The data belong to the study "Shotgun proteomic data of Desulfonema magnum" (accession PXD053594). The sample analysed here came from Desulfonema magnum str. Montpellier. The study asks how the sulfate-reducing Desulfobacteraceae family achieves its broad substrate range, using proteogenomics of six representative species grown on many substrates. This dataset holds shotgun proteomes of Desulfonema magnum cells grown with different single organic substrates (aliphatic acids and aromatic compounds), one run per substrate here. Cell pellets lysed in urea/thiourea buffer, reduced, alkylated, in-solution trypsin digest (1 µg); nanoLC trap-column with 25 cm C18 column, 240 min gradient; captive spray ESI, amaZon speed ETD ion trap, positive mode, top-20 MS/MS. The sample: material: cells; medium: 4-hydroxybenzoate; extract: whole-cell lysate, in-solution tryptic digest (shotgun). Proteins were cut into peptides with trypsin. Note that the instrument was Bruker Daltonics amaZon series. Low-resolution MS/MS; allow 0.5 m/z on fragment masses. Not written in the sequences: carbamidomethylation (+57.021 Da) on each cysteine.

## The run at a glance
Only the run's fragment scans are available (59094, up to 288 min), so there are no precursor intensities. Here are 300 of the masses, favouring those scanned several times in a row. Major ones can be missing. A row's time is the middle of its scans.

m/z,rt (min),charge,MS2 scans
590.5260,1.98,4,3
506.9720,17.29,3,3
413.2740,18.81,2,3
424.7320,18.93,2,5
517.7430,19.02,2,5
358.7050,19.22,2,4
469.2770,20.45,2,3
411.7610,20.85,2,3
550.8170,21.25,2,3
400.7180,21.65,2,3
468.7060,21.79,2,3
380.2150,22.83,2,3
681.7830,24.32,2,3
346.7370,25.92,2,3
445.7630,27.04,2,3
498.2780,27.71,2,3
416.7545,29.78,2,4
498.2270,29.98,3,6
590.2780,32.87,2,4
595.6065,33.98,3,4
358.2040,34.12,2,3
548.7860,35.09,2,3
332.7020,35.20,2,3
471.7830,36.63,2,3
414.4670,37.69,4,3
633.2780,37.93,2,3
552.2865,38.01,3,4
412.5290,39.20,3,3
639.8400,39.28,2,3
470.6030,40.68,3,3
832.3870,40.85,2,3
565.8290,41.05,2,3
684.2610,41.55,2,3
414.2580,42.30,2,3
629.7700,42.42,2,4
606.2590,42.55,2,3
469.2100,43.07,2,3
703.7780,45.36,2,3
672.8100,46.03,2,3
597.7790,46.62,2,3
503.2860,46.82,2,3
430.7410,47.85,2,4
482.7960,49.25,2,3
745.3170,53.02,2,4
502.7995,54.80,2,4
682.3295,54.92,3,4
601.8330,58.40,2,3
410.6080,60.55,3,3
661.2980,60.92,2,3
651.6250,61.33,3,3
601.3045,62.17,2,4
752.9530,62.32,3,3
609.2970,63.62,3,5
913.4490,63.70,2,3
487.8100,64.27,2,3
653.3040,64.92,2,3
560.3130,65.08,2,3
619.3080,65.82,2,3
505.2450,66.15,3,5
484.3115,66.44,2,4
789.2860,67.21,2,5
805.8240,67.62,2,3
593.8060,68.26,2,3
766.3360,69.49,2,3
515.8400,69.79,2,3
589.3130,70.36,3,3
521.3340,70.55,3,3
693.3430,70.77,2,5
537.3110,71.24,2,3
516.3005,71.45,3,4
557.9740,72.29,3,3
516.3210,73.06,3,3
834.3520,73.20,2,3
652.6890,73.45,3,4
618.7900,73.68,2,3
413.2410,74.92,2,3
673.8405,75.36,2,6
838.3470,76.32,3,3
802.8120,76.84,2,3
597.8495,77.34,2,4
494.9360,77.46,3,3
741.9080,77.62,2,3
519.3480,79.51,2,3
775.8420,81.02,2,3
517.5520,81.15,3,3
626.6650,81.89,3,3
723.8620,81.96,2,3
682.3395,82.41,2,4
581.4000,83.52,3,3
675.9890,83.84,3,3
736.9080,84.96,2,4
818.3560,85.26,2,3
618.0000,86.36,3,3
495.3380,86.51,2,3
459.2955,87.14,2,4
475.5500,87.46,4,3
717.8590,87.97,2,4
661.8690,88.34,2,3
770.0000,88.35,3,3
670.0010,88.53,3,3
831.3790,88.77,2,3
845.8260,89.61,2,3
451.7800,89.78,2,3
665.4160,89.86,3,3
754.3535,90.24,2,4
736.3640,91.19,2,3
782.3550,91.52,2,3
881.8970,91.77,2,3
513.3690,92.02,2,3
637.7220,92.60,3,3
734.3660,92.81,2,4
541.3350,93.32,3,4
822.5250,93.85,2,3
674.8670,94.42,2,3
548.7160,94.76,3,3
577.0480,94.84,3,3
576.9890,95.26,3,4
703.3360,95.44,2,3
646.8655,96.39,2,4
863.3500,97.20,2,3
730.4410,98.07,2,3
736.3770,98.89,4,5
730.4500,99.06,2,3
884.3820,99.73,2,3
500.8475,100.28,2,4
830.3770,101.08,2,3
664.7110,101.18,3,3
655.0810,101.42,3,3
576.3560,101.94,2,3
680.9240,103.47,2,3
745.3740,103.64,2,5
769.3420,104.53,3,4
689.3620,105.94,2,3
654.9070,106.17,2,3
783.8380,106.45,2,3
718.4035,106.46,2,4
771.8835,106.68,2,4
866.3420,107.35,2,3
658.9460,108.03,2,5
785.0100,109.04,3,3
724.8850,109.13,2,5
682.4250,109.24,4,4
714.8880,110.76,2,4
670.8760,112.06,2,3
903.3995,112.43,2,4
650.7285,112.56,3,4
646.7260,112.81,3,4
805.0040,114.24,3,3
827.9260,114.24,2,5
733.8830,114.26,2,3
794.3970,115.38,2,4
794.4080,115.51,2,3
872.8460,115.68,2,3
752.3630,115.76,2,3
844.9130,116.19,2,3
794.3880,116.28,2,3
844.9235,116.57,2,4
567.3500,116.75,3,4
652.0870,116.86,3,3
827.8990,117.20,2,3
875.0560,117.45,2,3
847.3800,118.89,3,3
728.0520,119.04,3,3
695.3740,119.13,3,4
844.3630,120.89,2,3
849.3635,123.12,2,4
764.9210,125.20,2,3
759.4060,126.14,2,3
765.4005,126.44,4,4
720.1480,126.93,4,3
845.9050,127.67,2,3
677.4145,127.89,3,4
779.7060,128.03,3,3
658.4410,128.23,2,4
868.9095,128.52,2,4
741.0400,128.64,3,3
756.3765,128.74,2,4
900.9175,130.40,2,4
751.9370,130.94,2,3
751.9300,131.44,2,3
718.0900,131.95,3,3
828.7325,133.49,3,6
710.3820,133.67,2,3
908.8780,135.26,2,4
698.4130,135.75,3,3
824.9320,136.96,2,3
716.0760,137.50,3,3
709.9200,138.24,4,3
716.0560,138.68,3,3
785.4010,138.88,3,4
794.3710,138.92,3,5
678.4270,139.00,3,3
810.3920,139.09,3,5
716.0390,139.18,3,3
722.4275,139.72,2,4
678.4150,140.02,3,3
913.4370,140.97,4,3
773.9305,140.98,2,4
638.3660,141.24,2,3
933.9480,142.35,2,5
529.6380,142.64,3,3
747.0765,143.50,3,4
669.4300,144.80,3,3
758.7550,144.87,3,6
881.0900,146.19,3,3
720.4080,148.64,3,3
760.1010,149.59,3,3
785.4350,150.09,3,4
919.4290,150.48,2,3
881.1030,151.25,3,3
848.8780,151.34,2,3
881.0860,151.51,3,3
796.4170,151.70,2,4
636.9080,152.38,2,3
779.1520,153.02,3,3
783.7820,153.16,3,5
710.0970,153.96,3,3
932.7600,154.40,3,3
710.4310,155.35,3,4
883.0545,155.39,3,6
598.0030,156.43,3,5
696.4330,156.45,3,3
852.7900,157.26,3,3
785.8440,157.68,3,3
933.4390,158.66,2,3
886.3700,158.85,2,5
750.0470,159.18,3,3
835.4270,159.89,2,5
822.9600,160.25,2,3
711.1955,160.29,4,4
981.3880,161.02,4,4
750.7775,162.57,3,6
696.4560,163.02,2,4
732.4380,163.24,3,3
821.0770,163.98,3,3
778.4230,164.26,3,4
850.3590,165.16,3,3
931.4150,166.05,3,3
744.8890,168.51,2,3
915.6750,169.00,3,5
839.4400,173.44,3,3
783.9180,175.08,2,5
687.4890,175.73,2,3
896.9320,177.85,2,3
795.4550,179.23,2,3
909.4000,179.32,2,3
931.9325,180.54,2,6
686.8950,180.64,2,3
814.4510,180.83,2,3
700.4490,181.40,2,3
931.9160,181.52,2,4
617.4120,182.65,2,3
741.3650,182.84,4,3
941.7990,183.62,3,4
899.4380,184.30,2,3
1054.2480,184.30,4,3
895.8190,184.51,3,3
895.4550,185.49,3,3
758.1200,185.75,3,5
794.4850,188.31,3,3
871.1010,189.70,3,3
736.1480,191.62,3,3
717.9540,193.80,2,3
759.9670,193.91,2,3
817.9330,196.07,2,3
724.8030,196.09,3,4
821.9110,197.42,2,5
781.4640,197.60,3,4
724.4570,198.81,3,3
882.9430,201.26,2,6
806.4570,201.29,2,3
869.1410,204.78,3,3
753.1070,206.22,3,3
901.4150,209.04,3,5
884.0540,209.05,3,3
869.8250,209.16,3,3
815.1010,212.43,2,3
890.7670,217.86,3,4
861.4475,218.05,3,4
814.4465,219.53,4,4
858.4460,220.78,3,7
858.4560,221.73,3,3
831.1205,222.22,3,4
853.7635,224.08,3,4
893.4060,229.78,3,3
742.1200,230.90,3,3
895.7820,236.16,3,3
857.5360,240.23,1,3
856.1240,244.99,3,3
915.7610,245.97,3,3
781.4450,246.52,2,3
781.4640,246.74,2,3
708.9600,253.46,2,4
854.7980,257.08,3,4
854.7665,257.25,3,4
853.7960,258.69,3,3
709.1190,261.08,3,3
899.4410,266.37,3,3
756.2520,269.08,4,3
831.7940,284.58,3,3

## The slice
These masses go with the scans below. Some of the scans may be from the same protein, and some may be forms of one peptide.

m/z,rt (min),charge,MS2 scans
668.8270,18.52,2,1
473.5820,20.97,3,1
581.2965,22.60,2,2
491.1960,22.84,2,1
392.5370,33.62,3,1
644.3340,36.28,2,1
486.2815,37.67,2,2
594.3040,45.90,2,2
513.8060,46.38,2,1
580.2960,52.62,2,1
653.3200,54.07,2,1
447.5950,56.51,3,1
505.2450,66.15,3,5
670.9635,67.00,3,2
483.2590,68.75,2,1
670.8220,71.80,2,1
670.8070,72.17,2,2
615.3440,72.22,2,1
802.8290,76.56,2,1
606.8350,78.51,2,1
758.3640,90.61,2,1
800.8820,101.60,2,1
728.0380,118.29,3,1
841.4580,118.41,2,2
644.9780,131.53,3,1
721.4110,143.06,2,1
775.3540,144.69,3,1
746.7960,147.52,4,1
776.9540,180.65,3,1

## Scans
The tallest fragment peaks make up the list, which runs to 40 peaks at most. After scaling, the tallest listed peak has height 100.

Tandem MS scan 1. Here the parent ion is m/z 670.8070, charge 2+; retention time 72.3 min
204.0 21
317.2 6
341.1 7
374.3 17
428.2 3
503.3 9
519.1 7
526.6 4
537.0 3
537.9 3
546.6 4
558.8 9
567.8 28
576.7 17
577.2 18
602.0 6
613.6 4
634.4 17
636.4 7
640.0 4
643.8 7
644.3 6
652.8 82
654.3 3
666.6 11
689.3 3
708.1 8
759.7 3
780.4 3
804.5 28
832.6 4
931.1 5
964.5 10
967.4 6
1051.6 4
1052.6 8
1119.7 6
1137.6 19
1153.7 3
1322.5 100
Interpreted peaks: 204.0 is y2+ +GK | 317.2 is y3+ +L | 374.3 is y4+ +G | 503.3 is y5+ +E | 634.4 is y6+ +M | 804.5 is y8+ +GL | 964.5 is y9+ +C | 1051.6 is y10+ +S | 576.7 is y11++ +T | 967.4 is b9+ | 1137.6 is b11+ +GL | 567.8 is y11-H2O++ | 519.1 is b5-H2O+ | 689.3 is b7-H2O+
Ranking:
* STTSCGLMEGLGK: 99%

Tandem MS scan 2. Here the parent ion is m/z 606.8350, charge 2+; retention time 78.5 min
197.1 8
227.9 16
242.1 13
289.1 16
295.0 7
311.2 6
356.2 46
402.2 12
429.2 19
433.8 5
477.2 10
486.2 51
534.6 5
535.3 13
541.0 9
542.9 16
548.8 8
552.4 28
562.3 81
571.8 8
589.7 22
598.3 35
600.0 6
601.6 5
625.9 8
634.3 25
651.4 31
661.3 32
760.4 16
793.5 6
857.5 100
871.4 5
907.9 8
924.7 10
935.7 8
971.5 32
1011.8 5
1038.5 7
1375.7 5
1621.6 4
Interpreted peaks: 289.1 is y2+ +NR | 402.2 is y3+ +I | 562.3 is y4+ +C | 661.3 is y5+ +V | 760.4 is y6+ +V | 857.5 is y7+ +P | 429.2 is y7++ | 971.5 is y8+ +N | 486.2 is y8++ | 542.9 is y9++ +I | 571.8 is y10++ +G | 242.1 is b3+ +AGI | 356.2 is b4+ +N | 552.4 is b6+ +PV | 651.4 is b7+ +V | 924.7 is b9+ +CI | 1038.5 is b10+ +N | 535.3 is b6-NH3+ | 634.3 is b7-NH3+ | 793.5 is b8-H2O+
Ranking:
* AGINPVVCINR: 99%

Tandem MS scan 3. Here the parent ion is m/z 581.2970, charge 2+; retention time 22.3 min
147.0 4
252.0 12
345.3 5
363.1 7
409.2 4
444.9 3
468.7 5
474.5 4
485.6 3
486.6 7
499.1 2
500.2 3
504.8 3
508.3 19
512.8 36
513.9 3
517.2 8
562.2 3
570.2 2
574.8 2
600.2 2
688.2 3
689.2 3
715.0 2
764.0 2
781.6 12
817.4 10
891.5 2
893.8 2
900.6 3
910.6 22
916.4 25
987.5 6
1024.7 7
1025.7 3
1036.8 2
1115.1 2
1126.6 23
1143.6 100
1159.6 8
Interpreted peaks: 147.0 is y1+ +K | 345.3 is y3+ +VV | 474.5 is y4+ +E | 781.6 is y7+ +GHI | 910.6 is y8+ +E | 1024.7 is y9+ +N | 512.8 is y9++ | 252.0 is b2+ +HN | 688.2 is b6+ | 817.4 is b7+ +E | 916.4 is b8+ +V | 508.3 is b9++ +V | 363.1 is b3-H2O+ | 987.5 is a9+ | 1025.7 is y9+ iso1
Ranking:
* HNEGHIEVVK: 99%

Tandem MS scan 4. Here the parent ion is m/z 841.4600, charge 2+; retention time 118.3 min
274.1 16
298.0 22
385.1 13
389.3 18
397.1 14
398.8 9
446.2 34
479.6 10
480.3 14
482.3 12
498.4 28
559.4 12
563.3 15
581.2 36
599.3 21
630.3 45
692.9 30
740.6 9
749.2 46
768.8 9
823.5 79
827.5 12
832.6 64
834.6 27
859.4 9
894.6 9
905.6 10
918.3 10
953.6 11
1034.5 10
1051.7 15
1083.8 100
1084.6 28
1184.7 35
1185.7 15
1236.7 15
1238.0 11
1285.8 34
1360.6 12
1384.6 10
Interpreted peaks: 274.1 is y2+ +VR | 389.3 is y3+ +D | 446.2 is y4+ +G | 559.4 is y5+ +L | 630.3 is y6+ +A | 1083.8 is y10+ | 1184.7 is y11+ +T | 1285.8 is y12+ +T | 1384.6 is y13+ +V | 692.9 is y13++ | 749.2 is y14++ +I | 298.0 is b3+ +AII | 397.1 is b4+ +V | 498.4 is b5+ +T | 599.3 is b6+ +T | 953.6 is b9+ +PQE | 1236.7 is b12+ +VAL | 740.6 is y14-H2O++ | 480.3 is b5-H2O+ | 581.2 is b6-H2O+ | 1034.5 is b10-H2O+ | 832.6 is prec-H2O++ | 1084.6 is y10+ iso1 | 1185.7 is y11+ iso1
Ranking:
* AIIVTTPQEVALGDVR: 99%

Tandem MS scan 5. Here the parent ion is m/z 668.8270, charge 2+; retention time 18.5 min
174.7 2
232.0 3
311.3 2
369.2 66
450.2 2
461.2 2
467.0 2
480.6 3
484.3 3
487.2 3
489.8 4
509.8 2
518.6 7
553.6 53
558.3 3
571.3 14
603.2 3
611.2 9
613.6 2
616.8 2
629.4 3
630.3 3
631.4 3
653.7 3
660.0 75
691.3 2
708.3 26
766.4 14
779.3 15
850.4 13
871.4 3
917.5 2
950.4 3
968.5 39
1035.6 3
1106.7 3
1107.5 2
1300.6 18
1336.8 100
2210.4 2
Interpreted peaks: 232.0 is y2+ +GR | 369.2 is y3+ +H | 484.3 is y4+ +D | 571.3 is y5+ +S | 708.3 is y6+ +H | 779.3 is y7+ +A | 850.4 is y8+ +A | 461.2 is y9++ +A | 489.8 is y10++ +G | 1035.6 is y11+ +G | 518.6 is y11++ | 1106.7 is y12+ +A | 603.2 is y13++ +V | 487.2 is b6+ | 558.3 is b7+ +A | 629.4 is b8+ +A | 766.4 is b9+ +H | 968.5 is b11+ +SD | 691.3 is y6-NH3+ | 611.2 is b8-H2O+ | 950.4 is b11-H2O+ | 553.6 is y12++ or b12++ | 660.0 is prec-H2O++ | 1107.5 is y12+ iso1
Ranking:
* MVAGGAAAHSDHGR: 99%

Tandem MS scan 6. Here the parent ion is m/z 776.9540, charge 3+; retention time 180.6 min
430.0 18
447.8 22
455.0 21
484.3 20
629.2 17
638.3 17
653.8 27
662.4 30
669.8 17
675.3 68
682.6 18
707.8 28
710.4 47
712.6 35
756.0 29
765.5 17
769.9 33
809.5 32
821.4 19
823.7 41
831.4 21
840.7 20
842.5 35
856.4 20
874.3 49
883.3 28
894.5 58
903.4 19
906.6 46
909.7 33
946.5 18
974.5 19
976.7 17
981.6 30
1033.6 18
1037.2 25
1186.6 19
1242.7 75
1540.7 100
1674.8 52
Interpreted peaks: none
Ranking: no confident match

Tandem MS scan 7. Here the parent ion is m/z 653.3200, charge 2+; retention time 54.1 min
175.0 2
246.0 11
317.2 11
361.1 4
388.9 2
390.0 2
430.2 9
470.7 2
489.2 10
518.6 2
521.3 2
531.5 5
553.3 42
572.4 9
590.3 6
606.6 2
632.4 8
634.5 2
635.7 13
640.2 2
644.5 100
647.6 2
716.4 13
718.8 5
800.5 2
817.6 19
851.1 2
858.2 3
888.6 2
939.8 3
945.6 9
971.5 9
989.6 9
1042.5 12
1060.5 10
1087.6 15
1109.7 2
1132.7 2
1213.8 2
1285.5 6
Interpreted peaks: 175.0 is y1+ +R | 246.0 is y2+ +A | 317.2 is y3+ +A | 430.2 is y4+ +I | 531.5 is y5+ +T | 716.4 is y7+ +AN | 817.6 is y8+ +T | 888.6 is y9+ +A | 945.6 is y10+ +G | 553.3 is y11++ +C | 361.1 is b3+ +SLC | 489.2 is b5+ +GA | 590.3 is b6+ +T | 989.6 is b10+ | 1060.5 is b11+ +A | 1087.6 is y11-H2O+ | 572.4 is b6-H2O+ | 971.5 is b10-H2O+ | 1042.5 is b11-H2O+ | 644.5 is prec-H2O++
Ranking:
* SLCGATANTIAAR: 99%

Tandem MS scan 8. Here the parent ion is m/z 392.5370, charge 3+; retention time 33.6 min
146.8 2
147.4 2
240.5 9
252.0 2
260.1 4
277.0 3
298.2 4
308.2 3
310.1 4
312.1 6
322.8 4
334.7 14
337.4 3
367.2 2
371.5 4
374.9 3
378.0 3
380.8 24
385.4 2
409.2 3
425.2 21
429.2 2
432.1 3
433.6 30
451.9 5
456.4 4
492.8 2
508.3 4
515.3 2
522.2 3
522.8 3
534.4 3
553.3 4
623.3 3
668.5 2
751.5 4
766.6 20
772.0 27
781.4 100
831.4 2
Interpreted peaks: 310.1 is y2+ +YK | 425.2 is y3+ +D | 553.3 is y4+ +Q | 668.5 is y5+ +D | 334.7 is y5++ | 409.2 is b4+ | 508.3 is b5+ +V | 623.3 is b6+ +D | 312.1 is b6++ | 751.5 is b7+ +Q | 433.6 is b8++ +D | 515.3 is b9++ +Y
Ranking:
* THIGVDQDYK: 99%

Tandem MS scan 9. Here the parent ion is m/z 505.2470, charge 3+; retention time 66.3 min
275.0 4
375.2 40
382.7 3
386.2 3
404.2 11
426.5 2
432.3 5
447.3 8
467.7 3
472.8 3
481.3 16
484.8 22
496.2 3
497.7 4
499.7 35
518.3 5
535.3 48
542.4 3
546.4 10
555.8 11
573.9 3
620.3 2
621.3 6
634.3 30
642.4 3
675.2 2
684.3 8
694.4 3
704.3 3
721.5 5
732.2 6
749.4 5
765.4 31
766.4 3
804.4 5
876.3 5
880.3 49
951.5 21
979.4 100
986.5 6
Interpreted peaks: 275.0 is y2+ +KK | 404.2 is y3+ +E | 634.3 is y5+ +ET | 749.4 is y6+ +D | 375.2 is y6++ | 765.4 is b6+ | 880.3 is b7+ +D | 555.8 is b9++ +ET | 620.3 is b10++ +E | 386.2 is y3-H2O+ | 684.3 is b11++ or y11++ | 766.4 is b6+ iso1
Ranking:
* FCSEKLDETEKK: 65%
* another sequence or form: 35%

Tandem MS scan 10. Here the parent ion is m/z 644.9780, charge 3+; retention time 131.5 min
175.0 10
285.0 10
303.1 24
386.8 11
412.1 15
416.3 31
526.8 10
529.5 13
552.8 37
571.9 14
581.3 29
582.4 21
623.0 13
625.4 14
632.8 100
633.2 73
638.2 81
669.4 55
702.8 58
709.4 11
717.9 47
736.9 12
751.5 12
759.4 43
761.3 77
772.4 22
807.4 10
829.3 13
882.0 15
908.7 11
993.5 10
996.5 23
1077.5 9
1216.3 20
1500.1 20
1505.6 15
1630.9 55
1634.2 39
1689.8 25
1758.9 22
Interpreted peaks: 175.0 is y1+ +R | 303.1 is y2+ +Q | 416.3 is y3+ +L | 529.5 is y4+ +I | 772.4 is y6+ +NE | 386.8 is y6++ | 552.8 is y9++ +CTA | 632.8 is y10++ +C | 717.9 is y12++ +GI | 761.3 is y13++ +S | 882.0 is y15++ +QL | 412.1 is b4+ | 669.4 is b7+ +SGI | 829.3 is b8+ +C | 581.3 is b11++ +CTA | 638.2 is b12++ +N | 702.8 is b13++ +E | 759.4 is b14++ +I | 1630.9 is b15+ +L | 1758.9 is b16+ +Q
Ranking:
* GIQLSGICCTANEILQR: 99%

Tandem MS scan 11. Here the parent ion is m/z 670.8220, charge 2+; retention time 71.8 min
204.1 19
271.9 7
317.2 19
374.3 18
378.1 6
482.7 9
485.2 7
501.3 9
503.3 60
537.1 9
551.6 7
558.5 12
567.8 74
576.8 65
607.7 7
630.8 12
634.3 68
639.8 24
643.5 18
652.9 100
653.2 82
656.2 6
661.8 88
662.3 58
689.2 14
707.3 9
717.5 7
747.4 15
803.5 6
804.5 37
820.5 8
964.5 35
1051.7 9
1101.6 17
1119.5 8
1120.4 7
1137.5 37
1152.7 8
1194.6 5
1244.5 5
Same precursor as scan 1 and at about the same time. Shared peaks include scan 1's y3+, y4+, y5+, y6+, y8+, y9+, y10+ and y11++.
Interpreted peaks: 204.1 is y2+ +GK | 317.2 is y3+ +L | 374.3 is y4+ +G | 503.3 is y5+ +E | 634.3 is y6+ +M | 747.4 is y7+ +L | 804.5 is y8+ +G | 964.5 is y9+ +C | 482.7 is y9++ | 1051.7 is y10+ +S | 1152.7 is y11+ +T | 576.8 is y11++ | 537.1 is b5+ | 707.3 is b7+ +GL | 1137.5 is b11+ | 1194.6 is b12+ +G | 485.2 is y5-H2O+ | 567.8 is y11-H2O++ | 689.2 is b7-H2O+ | 820.5 is b8-H2O+ | 1119.5 is b11-H2O+ | 661.8 is prec-H2O++ | 1120.4 is b11-H2O+ iso1
Ranking:
* STTSCGLMEGLGK: 99%

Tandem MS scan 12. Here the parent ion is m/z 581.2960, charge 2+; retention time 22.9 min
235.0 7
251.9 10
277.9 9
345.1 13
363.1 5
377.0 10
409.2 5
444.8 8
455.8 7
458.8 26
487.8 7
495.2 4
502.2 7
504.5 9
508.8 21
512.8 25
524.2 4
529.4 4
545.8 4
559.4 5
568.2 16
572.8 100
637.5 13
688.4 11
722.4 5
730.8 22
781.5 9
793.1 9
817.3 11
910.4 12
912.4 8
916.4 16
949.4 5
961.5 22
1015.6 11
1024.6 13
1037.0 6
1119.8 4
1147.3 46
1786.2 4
Same precursor as scan 3. Recurring here: that scan's b6+, b7+, b8+, y3+, y7+, y8+, y9+ and y9++.
Interpreted peaks: 345.1 is y3+ +VVK | 781.5 is y7+ | 910.4 is y8+ +E | 455.8 is y8++ | 1024.6 is y9+ +N | 512.8 is y9++ | 251.9 is b2+ +HN | 688.4 is b6+ | 817.3 is b7+ +E | 409.2 is b7++ | 916.4 is b8+ +V | 458.8 is b8++ | 1015.6 is b9+ +V | 235.0 is b2-NH3+ | 572.8 is prec-H2O++
Ranking:
* HNEGHIEVVK: 99%

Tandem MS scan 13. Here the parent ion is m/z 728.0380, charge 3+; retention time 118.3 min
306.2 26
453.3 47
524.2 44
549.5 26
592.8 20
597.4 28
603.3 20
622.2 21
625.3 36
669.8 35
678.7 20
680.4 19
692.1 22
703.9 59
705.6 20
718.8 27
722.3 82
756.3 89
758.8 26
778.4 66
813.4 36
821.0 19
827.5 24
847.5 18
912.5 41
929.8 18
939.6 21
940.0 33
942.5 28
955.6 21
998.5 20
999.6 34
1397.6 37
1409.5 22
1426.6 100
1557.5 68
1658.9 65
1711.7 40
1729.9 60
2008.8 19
Interpreted peaks: 306.2 is y2+ +MR | 453.3 is y3+ +F | 524.2 is y4+ +A | 625.3 is y5+ +T | 756.3 is y6+ +M | 827.5 is y7+ +A | 998.5 is y9+ +GN | 549.5 is y10++ +V | 955.6 is y18++ | 680.4 is y19+++ +K | 592.8 is b12++ | 678.7 is b14++ +GN | 1426.6 is b15+ +A | 1658.9 is b17+ +MT | 1729.9 is b18+ +A | 718.8 is y13-H2O++ | 705.6 is b15-NH3++ | 821.0 is b17-H2O++ | 929.8 is b19-H2O++ | 722.3 is prec-H2O+++
Ranking:
* SGKPVTTGDLEVGNAMTAFMR: 90%

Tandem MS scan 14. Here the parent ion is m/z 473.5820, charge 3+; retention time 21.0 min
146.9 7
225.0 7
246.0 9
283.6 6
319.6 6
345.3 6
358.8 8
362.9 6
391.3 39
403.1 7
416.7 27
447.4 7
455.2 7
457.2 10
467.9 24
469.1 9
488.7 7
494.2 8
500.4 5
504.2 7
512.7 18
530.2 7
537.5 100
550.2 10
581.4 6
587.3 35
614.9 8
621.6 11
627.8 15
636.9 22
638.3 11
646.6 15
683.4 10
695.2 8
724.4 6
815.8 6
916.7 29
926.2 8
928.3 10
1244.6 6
Compared with scan 3, the neutral mass is about 257.14 Da heavier. Shared peaks include that scan's y1+, y3+ and y9++. Moved by the same mass, divided by the ion's charge: scan 3's b9++ to 636.9 (b11++ here).
Interpreted peaks: 146.9 is y1+ +K | 246.0 is y2+ +V | 345.3 is y3+ +V | 724.4 is y6+ +HIE | 362.9 is y6++ | 391.3 is y7++ +G | 512.7 is y9++ +NE | 581.4 is y10++ +H | 638.3 is b5+ | 319.6 is b5++ | 695.2 is b6+ +G | 416.7 is b7++ +H | 537.5 is b9++ +IE | 358.8 is b9+++ | 636.9 is b11++ +VV | 457.2 is y4-NH3+ | 627.8 is b11-H2O++ | 587.3 is y5+ or b10++ | 467.9 is prec-H2O+++
Ranking:
* TRHNEGHIEVVK: 99%

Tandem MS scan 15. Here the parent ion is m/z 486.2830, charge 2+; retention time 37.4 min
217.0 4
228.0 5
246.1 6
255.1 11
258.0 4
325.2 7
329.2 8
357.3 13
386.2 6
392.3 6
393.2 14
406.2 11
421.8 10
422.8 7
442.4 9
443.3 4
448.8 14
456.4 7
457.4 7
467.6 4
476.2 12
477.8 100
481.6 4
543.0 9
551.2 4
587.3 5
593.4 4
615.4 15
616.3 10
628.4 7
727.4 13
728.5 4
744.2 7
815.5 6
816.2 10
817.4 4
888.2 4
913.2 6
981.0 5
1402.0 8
Interpreted peaks: 615.4 is y5+ | 815.5 is y7+ +AE | 228.0 is b2+ +RA | 357.3 is b3+ +E | 456.4 is b4+ +V | 587.3 is b5+ +M | 255.1 is y2-NH3+ | 727.4 is y6-NH3+ | 329.2 is a3+ | 728.5 is y6-NH3+ iso1
Ranking:
* RAEVMIPR: 85%
* another sequence or form: 15%

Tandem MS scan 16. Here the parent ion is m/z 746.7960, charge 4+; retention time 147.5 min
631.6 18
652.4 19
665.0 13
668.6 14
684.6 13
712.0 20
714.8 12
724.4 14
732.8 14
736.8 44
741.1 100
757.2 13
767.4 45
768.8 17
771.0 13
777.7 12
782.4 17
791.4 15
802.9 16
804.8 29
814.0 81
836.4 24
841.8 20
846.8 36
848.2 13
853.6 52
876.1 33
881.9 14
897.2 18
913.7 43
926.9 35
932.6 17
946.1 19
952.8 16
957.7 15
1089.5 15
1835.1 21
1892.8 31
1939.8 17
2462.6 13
Interpreted peaks: none
Ranking: unknown

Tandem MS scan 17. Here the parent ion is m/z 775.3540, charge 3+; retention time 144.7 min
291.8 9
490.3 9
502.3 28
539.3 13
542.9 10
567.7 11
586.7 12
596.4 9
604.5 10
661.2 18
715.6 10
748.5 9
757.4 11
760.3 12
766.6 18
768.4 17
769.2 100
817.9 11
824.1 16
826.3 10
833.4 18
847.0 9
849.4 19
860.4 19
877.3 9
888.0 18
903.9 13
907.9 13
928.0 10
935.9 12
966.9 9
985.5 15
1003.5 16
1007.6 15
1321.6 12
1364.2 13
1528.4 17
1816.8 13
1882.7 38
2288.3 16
Interpreted peaks: 490.3 is y4+ | 604.5 is y5+ +N | 748.5 is y7+ +GS | 849.4 is y8+ +T | 1003.5 is y10+ +PG | 502.3 is y10++ | 567.7 is y11++ +M | 760.3 is y15++ | 824.1 is y17++ +AG | 903.9 is y18++ +C | 877.3 is b8+ | 539.3 is b10++ +IS | 1321.6 is b12+ +LM | 817.9 is b16++ | 966.9 is b19++ +SNP | 985.5 is y10-H2O+ | 715.6 is y14-H2O++ | 586.7 is b11-H2O++ | 1816.8 is b18-H2O+ | 661.2 is b12++ or b5-NH3+ | 769.2 is prec-H2O+++
Ranking:
* FLCPCAGAISLMPGTGSNPAFR: 90%

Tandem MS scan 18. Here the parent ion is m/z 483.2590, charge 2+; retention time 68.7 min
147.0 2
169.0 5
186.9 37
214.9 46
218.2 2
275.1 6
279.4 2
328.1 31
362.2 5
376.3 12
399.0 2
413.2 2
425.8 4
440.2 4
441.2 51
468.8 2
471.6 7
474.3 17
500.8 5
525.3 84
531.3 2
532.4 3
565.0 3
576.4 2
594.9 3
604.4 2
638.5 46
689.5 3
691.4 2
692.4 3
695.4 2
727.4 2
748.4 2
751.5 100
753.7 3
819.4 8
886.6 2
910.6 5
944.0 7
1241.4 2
Interpreted peaks: 147.0 is y1+ +K | 218.2 is y2+ +A | 275.1 is y3+ +G | 362.2 is y4+ +S | 525.3 is y5+ +Y | 638.5 is y6+ +I | 751.5 is y7+ +L | 376.3 is y7++ | 425.8 is y8++ +V | 214.9 is b2+ +DV | 328.1 is b3+ +L | 441.2 is b4+ +I | 604.4 is b5+ +Y | 691.4 is b6+ +S | 748.4 is b7+ +G | 819.4 is b8+ +A | 186.9 is a2+ | 413.2 is a4+ | 576.4 is a5+ | 474.3 is prec-H2O++
Ranking:
* DVLIYSGAK: 99%

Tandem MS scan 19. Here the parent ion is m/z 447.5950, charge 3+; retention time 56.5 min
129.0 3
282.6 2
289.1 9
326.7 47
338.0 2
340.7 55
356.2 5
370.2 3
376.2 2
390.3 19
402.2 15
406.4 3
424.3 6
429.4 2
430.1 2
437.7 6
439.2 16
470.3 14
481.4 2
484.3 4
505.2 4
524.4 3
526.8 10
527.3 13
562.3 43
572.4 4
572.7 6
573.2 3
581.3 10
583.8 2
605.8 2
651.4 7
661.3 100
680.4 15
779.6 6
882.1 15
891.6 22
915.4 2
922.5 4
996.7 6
Relative to scan 2, this peptide measures about 128.11 Da heavier. Shared peaks include that scan's y2+, y3+, y4+ and y5+. Shifted by that mass: that scan's b3+ to 370.2 (b4+ here), b4+ to 484.3 (b5+ here), b6+ to 680.4 (b7+ here), b7+ to 779.6 (b8+ here).
Interpreted peaks: 289.1 is y2+ +NR | 402.2 is y3+ +I | 562.3 is y4+ +C | 661.3 is y5+ +V | 129.0 is b3++ +KAG | 370.2 is b4+ +I | 484.3 is b5+ +N | 581.3 is b6+ +P | 680.4 is b7+ +V | 340.7 is b7++ | 779.6 is b8+ +V | 390.3 is b8++ | 470.3 is b9++ +C | 527.3 is b10++ +I | 583.8 is b11++ +N | 922.5 is b9-NH3+
Ranking:
* KAGINPVVCINR: 99%

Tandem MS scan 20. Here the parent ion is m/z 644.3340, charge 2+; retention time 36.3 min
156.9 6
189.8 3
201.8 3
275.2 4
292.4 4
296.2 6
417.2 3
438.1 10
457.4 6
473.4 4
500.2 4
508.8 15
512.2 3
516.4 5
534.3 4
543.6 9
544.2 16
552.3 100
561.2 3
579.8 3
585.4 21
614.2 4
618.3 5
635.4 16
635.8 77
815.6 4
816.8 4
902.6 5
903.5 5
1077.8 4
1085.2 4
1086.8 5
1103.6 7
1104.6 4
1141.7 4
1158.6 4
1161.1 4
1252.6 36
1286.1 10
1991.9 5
Interpreted peaks: 275.2 is y2+ +KK | 438.1 is y3+ +Y | 585.4 is y4+ +F | 815.6 is y6+ +TE | 902.6 is y7+ +S | 508.8 is y8++ +N | 1103.6 is y9+ +S | 552.3 is y9++ | 473.4 is b5+ | 1141.7 is b10+ | 543.6 is y9-H2O++ | 635.4 is prec-H2O++ | 1104.6 is y9+ iso1
Ranking:
* AISNSTEFYKK: 99%

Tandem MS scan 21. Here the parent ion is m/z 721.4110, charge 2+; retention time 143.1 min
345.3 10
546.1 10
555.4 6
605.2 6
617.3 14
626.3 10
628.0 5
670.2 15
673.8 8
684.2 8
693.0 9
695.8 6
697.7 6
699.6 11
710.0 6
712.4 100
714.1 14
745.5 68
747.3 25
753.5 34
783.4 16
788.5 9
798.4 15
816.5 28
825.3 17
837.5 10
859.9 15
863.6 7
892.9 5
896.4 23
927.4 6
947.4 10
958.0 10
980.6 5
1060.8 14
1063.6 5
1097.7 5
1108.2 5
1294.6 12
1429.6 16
Interpreted peaks: none
Ranking: unassigned

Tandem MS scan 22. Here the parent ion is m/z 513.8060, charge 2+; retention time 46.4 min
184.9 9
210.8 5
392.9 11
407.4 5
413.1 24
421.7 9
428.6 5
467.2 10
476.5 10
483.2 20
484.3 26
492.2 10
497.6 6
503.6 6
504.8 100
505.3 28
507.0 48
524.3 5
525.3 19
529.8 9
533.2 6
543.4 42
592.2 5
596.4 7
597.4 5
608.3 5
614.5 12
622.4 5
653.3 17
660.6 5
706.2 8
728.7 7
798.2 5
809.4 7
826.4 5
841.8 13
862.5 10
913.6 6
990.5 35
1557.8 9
Interpreted peaks: 543.4 is y5+ | 614.5 is y6+ +A | 421.7 is y8++ +NN | 913.6 is y9+ +A | 184.9 is b2+ +IA | 413.1 is b4+ +NN | 484.3 is b5+ +A | 525.3 is y5-H2O+ | 596.4 is y6-H2O+ | 467.2 is b5-NH3+ | 862.5 is b9-H2O+ | 504.8 is prec-H2O++
Ranking:
* IANNAPLSVK: 99%

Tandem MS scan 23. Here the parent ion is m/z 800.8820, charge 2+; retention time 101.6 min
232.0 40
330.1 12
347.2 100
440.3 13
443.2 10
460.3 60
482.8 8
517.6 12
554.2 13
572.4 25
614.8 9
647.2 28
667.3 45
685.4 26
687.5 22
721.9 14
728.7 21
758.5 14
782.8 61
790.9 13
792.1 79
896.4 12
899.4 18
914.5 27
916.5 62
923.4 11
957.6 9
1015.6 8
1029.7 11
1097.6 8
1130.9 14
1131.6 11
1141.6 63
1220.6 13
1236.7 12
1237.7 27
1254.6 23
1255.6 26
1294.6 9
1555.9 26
Interpreted peaks: 347.2 is y3+ +N[Deamidated]GR | 460.3 is y4+ +I | 687.5 is y6+ +NI | 916.5 is y8+ +ND | 1029.7 is y9+ +L | 647.2 is y11++ +YT | 572.4 is b5+ | 685.4 is b6+ +L | 914.5 is b8+ +ND | 1141.6 is b10+ +NI | 1254.6 is b11+ +I | 899.4 is y8-NH3+ | 554.2 is b5-H2O+ | 667.3 is b6-H2O+ | 896.4 is b8-H2O+ | 1236.7 is b11-H2O+ | 1237.7 is b11-NH3+ | 443.2 is a4+ or y4-NH3+ | 792.1 is prec-H2O++
Ranking:
* GSYYTLNDNIIN[Deamidated]GR: 98%

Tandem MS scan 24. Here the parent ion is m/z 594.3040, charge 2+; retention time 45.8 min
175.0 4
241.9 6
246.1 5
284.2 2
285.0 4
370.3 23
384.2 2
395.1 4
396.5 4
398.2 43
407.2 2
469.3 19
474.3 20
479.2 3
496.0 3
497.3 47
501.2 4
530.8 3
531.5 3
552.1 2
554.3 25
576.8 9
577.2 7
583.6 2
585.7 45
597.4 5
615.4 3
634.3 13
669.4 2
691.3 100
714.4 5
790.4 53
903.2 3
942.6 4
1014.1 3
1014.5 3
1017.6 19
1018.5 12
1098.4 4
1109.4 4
Interpreted peaks: 175.0 is y1+ +R | 246.1 is y2+ +A | 474.3 is y4+ +NN | 634.3 is y5+ +C | 691.3 is y6+ +G | 790.4 is y7+ +V | 1017.6 is y10+ +AGV | 398.2 is b5+ | 497.3 is b6+ +V | 554.3 is b7+ +G | 714.4 is b8+ +C | 942.6 is b10+ +NN | 479.2 is b6-H2O+ | 370.3 is a5+ | 469.3 is a6+ | 585.7 is prec-H2O++ | 1018.5 is y10+ iso1
Ranking:
* GIAGVVGCNNAR: 99%

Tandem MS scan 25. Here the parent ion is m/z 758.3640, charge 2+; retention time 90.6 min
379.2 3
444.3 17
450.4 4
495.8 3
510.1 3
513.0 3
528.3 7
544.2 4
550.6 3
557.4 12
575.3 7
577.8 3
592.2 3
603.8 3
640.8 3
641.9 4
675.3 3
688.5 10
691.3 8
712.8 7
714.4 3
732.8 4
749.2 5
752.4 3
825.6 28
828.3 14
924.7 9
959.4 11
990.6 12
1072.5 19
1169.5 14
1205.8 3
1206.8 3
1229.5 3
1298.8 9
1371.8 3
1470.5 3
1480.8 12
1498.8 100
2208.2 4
Interpreted peaks: 444.3 is y4+ | 557.4 is y5+ +I | 688.5 is y6+ +M | 825.6 is y7+ +H | 924.7 is y8+ +V | 1169.5 is y10+ +NM | 1298.8 is y11+ +E | 592.2 is b5+ | 691.3 is b6+ +V | 828.3 is b7+ +H | 959.4 is b8+ +M | 1072.5 is b9+ +I | 640.8 is y11-H2O++ | 575.3 is b5-NH3+
Ranking:
* GCENMVHMIGVIR: 99%

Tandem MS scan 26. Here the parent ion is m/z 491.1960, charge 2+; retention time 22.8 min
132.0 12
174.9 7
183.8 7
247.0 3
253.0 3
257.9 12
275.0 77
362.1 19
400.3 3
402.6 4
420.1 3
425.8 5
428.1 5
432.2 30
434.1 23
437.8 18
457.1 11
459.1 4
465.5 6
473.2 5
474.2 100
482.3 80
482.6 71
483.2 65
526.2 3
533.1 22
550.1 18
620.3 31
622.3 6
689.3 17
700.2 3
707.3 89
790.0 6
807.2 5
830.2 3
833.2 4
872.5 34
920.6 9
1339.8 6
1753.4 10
Interpreted peaks: 174.9 is y1+ +R | 432.2 is y3+ +PC | 620.3 is y5+ +MG | 707.3 is y6+ +S | 434.1 is y7++ +C | 275.0 is b2+ +NC | 362.1 is b3+ +S | 550.1 is b5+ +MG | 807.2 is b7+ +PC | 689.3 is y6-H2O+ | 257.9 is b2-NH3+ | 533.1 is b5-NH3+ | 247.0 is a2+ | 482.3 is prec-H2O++
Ranking:
* NCSMGPCR: 99%

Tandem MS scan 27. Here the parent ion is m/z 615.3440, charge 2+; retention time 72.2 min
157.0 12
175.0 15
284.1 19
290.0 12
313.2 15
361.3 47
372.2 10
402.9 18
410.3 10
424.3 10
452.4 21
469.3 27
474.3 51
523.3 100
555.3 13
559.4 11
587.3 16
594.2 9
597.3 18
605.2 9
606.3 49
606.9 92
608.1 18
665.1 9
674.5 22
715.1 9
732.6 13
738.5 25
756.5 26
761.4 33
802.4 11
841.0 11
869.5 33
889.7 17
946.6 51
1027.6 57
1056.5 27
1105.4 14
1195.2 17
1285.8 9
Interpreted peaks: 175.0 is y1+ +R | 290.0 is y2+ +D | 361.3 is y3+ +A | 474.3 is y4+ +I | 587.3 is y5+ +I | 674.5 is y6+ +S | 761.4 is y7+ +S | 889.7 is y8+ +Q | 946.6 is y9+ +G | 523.3 is y10++ +V | 284.1 is b3+ +IAV | 469.3 is b5+ +GQ | 756.5 is b8+ +SSI | 869.5 is b9+ +I | 452.4 is b5-NH3+ | 738.5 is b8-H2O+ | 313.2 is a4+ | 157.0 is a2+ or y1-H2O+ | 606.3 is prec-H2O++
Ranking:
* IAVGQSSIIADR: 99%

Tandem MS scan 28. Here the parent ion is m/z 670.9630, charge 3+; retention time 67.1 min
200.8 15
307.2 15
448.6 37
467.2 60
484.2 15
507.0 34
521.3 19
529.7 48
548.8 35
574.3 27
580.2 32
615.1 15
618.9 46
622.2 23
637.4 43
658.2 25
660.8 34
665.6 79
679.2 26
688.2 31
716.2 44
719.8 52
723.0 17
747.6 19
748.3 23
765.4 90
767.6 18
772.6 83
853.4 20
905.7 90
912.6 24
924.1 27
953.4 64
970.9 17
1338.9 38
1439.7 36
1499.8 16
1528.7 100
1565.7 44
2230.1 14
Interpreted peaks: 307.2 is y2+ +CK | 467.2 is y3+ +C | 580.2 is y4+ +I | 637.4 is y5+ +G | 765.4 is y6+ +Q | 448.6 is y7++ +M | 953.4 is y8+ +G | 1565.7 is y13+ | 905.7 is y15++ +NM | 970.9 is y16++ +E | 574.3 is b5+ | 529.7 is b9++ | 688.2 is b12++ +GMQ | 716.2 is b13++ +G | 772.6 is b14++ +I | 748.3 is y6-NH3+ | 924.1 is b16-H2O++ | 615.1 is b11-H2O++ or b11-NH3++ | 679.2 is b12-H2O++ or b12-NH3++
Ranking:
* AENMKPCNIGMQGICCK: 99%

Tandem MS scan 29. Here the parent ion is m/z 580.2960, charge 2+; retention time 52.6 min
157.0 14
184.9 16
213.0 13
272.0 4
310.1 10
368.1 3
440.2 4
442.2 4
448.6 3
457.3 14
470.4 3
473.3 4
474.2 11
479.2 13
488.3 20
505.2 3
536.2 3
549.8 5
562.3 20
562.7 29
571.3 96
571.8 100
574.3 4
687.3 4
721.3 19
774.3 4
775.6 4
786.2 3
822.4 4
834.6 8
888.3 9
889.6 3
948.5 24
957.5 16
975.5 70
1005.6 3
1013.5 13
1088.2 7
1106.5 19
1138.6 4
Against scan 20, the neutral mass is about 128.08 Da lighter. The peaks in common include scan 20's b5+. Moved by the same mass: scan 20's b10+ to 1013.5 (b9+ here), y3+ to 310.1 (y2+ here), y4+ to 457.3 (y3+ here), y6+ to 687.3 (y5+ here), y7+ to 774.3 (y6+ here).
Interpreted peaks: 310.1 is y2+ +YK | 457.3 is y3+ +F | 687.3 is y5+ +TE | 774.3 is y6+ +S | 888.3 is y7+ +N | 975.5 is y8+ +S | 488.3 is y8++ | 184.9 is b2+ +AI | 272.0 is b3+ +S | 473.3 is b5+ +NS | 574.3 is b6+ +T | 1013.5 is b9+ +EFY | 440.2 is y3-NH3+ | 957.5 is y8-H2O+ | 479.2 is y8-H2O++ | 368.1 is b4-H2O+ | 157.0 is a2+ | 822.4 is a8+ | 571.3 is prec-H2O++
Ranking:
* AISNSTEFYK: 99%

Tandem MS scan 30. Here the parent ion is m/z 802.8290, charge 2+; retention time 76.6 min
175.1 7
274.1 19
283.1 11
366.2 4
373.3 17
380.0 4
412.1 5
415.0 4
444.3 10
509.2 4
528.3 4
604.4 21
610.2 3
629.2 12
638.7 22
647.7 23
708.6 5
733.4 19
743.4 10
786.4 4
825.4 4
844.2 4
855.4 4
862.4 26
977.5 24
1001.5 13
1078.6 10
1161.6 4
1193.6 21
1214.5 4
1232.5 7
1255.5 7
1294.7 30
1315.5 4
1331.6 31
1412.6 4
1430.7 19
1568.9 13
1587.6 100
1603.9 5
Interpreted peaks: 175.1 is y1+ +R | 274.1 is y2+ +V | 373.3 is y3+ +V | 444.3 is y4+ +A | 604.4 is y5+ +C | 733.4 is y6+ +E | 862.4 is y7+ +E | 977.5 is y8+ +D | 1078.6 is y9+ +T | 1193.6 is y10+ +D | 1294.7 is y11+ +T | 647.7 is y11++ | 412.1 is b3+ +FYT | 743.4 is b6+ +DTD | 1001.5 is b8+ +EE | 1161.6 is b9+ +C | 1232.5 is b10+ +A | 1331.6 is b11+ +V | 1430.7 is b12+ +V | 509.2 is b4-H2O+ | 610.2 is b5-H2O+ | 855.4 is b7-NH3+ | 1214.5 is b10-H2O+ | 1412.6 is b12-H2O+ | 283.1 is a2+
Ranking:
* FYTDTDEECAVVR: 99%

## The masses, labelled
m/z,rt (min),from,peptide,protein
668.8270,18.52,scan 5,MVAGGAAAHSDHGR,cdhA1
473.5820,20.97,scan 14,TRHNEGHIEVVK,cdhA1
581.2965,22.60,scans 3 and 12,HNEGHIEVVK,cdhA1
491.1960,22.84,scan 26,NCSMGPCR,cdhA1
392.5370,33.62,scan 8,THIGVDQDYK,cdhA1
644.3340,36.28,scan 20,AISNSTEFYKK,Phasin domain-containing protein (A0A975GPD3)
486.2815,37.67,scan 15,RAEVMIPR,cdhA1
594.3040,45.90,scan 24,GIAGVVGCNNAR,cdhA1
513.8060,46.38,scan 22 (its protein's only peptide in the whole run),IANNAPLSVK,bhsH (rests on one peptide)
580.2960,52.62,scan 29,AISNSTEFYK,Phasin domain-containing protein (A0A975GPD3)
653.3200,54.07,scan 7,SLCGATANTIAAR,cdhA1
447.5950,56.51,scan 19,KAGINPVVCINR,fhs
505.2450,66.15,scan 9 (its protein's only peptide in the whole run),FCSEKLDETEKK (uncertain),"xseB, if the peptide is right (rests on one peptide)"
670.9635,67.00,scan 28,AENMKPCNIGMQGICCK,cdhA1
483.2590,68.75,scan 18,DVLIYSGAK,fhs
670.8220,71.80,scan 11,STTSCGLMEGLGK,fhs
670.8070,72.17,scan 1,STTSCGLMEGLGK,fhs
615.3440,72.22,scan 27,IAVGQSSIIADR,fhs
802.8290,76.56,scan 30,FYTDTDEECAVVR,fhs
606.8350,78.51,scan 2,AGINPVVCINR,fhs
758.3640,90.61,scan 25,GCENMVHMIGVIR,fhs
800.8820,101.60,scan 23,GSYYTLNDNIIN[Deamidated]GR,cdhA1
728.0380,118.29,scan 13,SGKPVTTGDLEVGNAMTAFMR,fhs
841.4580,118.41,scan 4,AIIVTTPQEVALGDVR,Iron-sulfur cluster carrier protein (A0A975BPR7)
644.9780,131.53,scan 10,GIQLSGICCTANEILQR,cdhA1
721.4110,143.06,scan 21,unknown,-
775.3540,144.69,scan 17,FLCPCAGAISLMPGTGSNPAFR,fhs
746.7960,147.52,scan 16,unknown,-
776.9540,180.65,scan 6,unknown,-

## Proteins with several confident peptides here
- Scans 1, 2, 11, 13, 17, 18, 19, 25, 27 and 30: 9 peptides of Formate-tetrahydrofolate ligase (fhs, A0A975BTN9). These scans cover residues 80-92, 251-271, 297-308, 386-423 and 542-572 of its 587 residues.
- Scans 3, 5, 7, 8, 10, 12, 14, 15, 23, 24, 26 and 28: 11 peptides of Carbon monoxide dehydrogenase (cdhA1, A0A975BHE3). These scans cover residues 46-70, 86-98, 103-116, 222-231, 315-331, 420-427, 451-464 and 467-490 of its 675 residues.
- Scans 20 and 29: 2 peptides of Phasin domain-containing protein (dnm_047690, A0A975GPD3). These scans cover residues 54-64 of its 87 residues.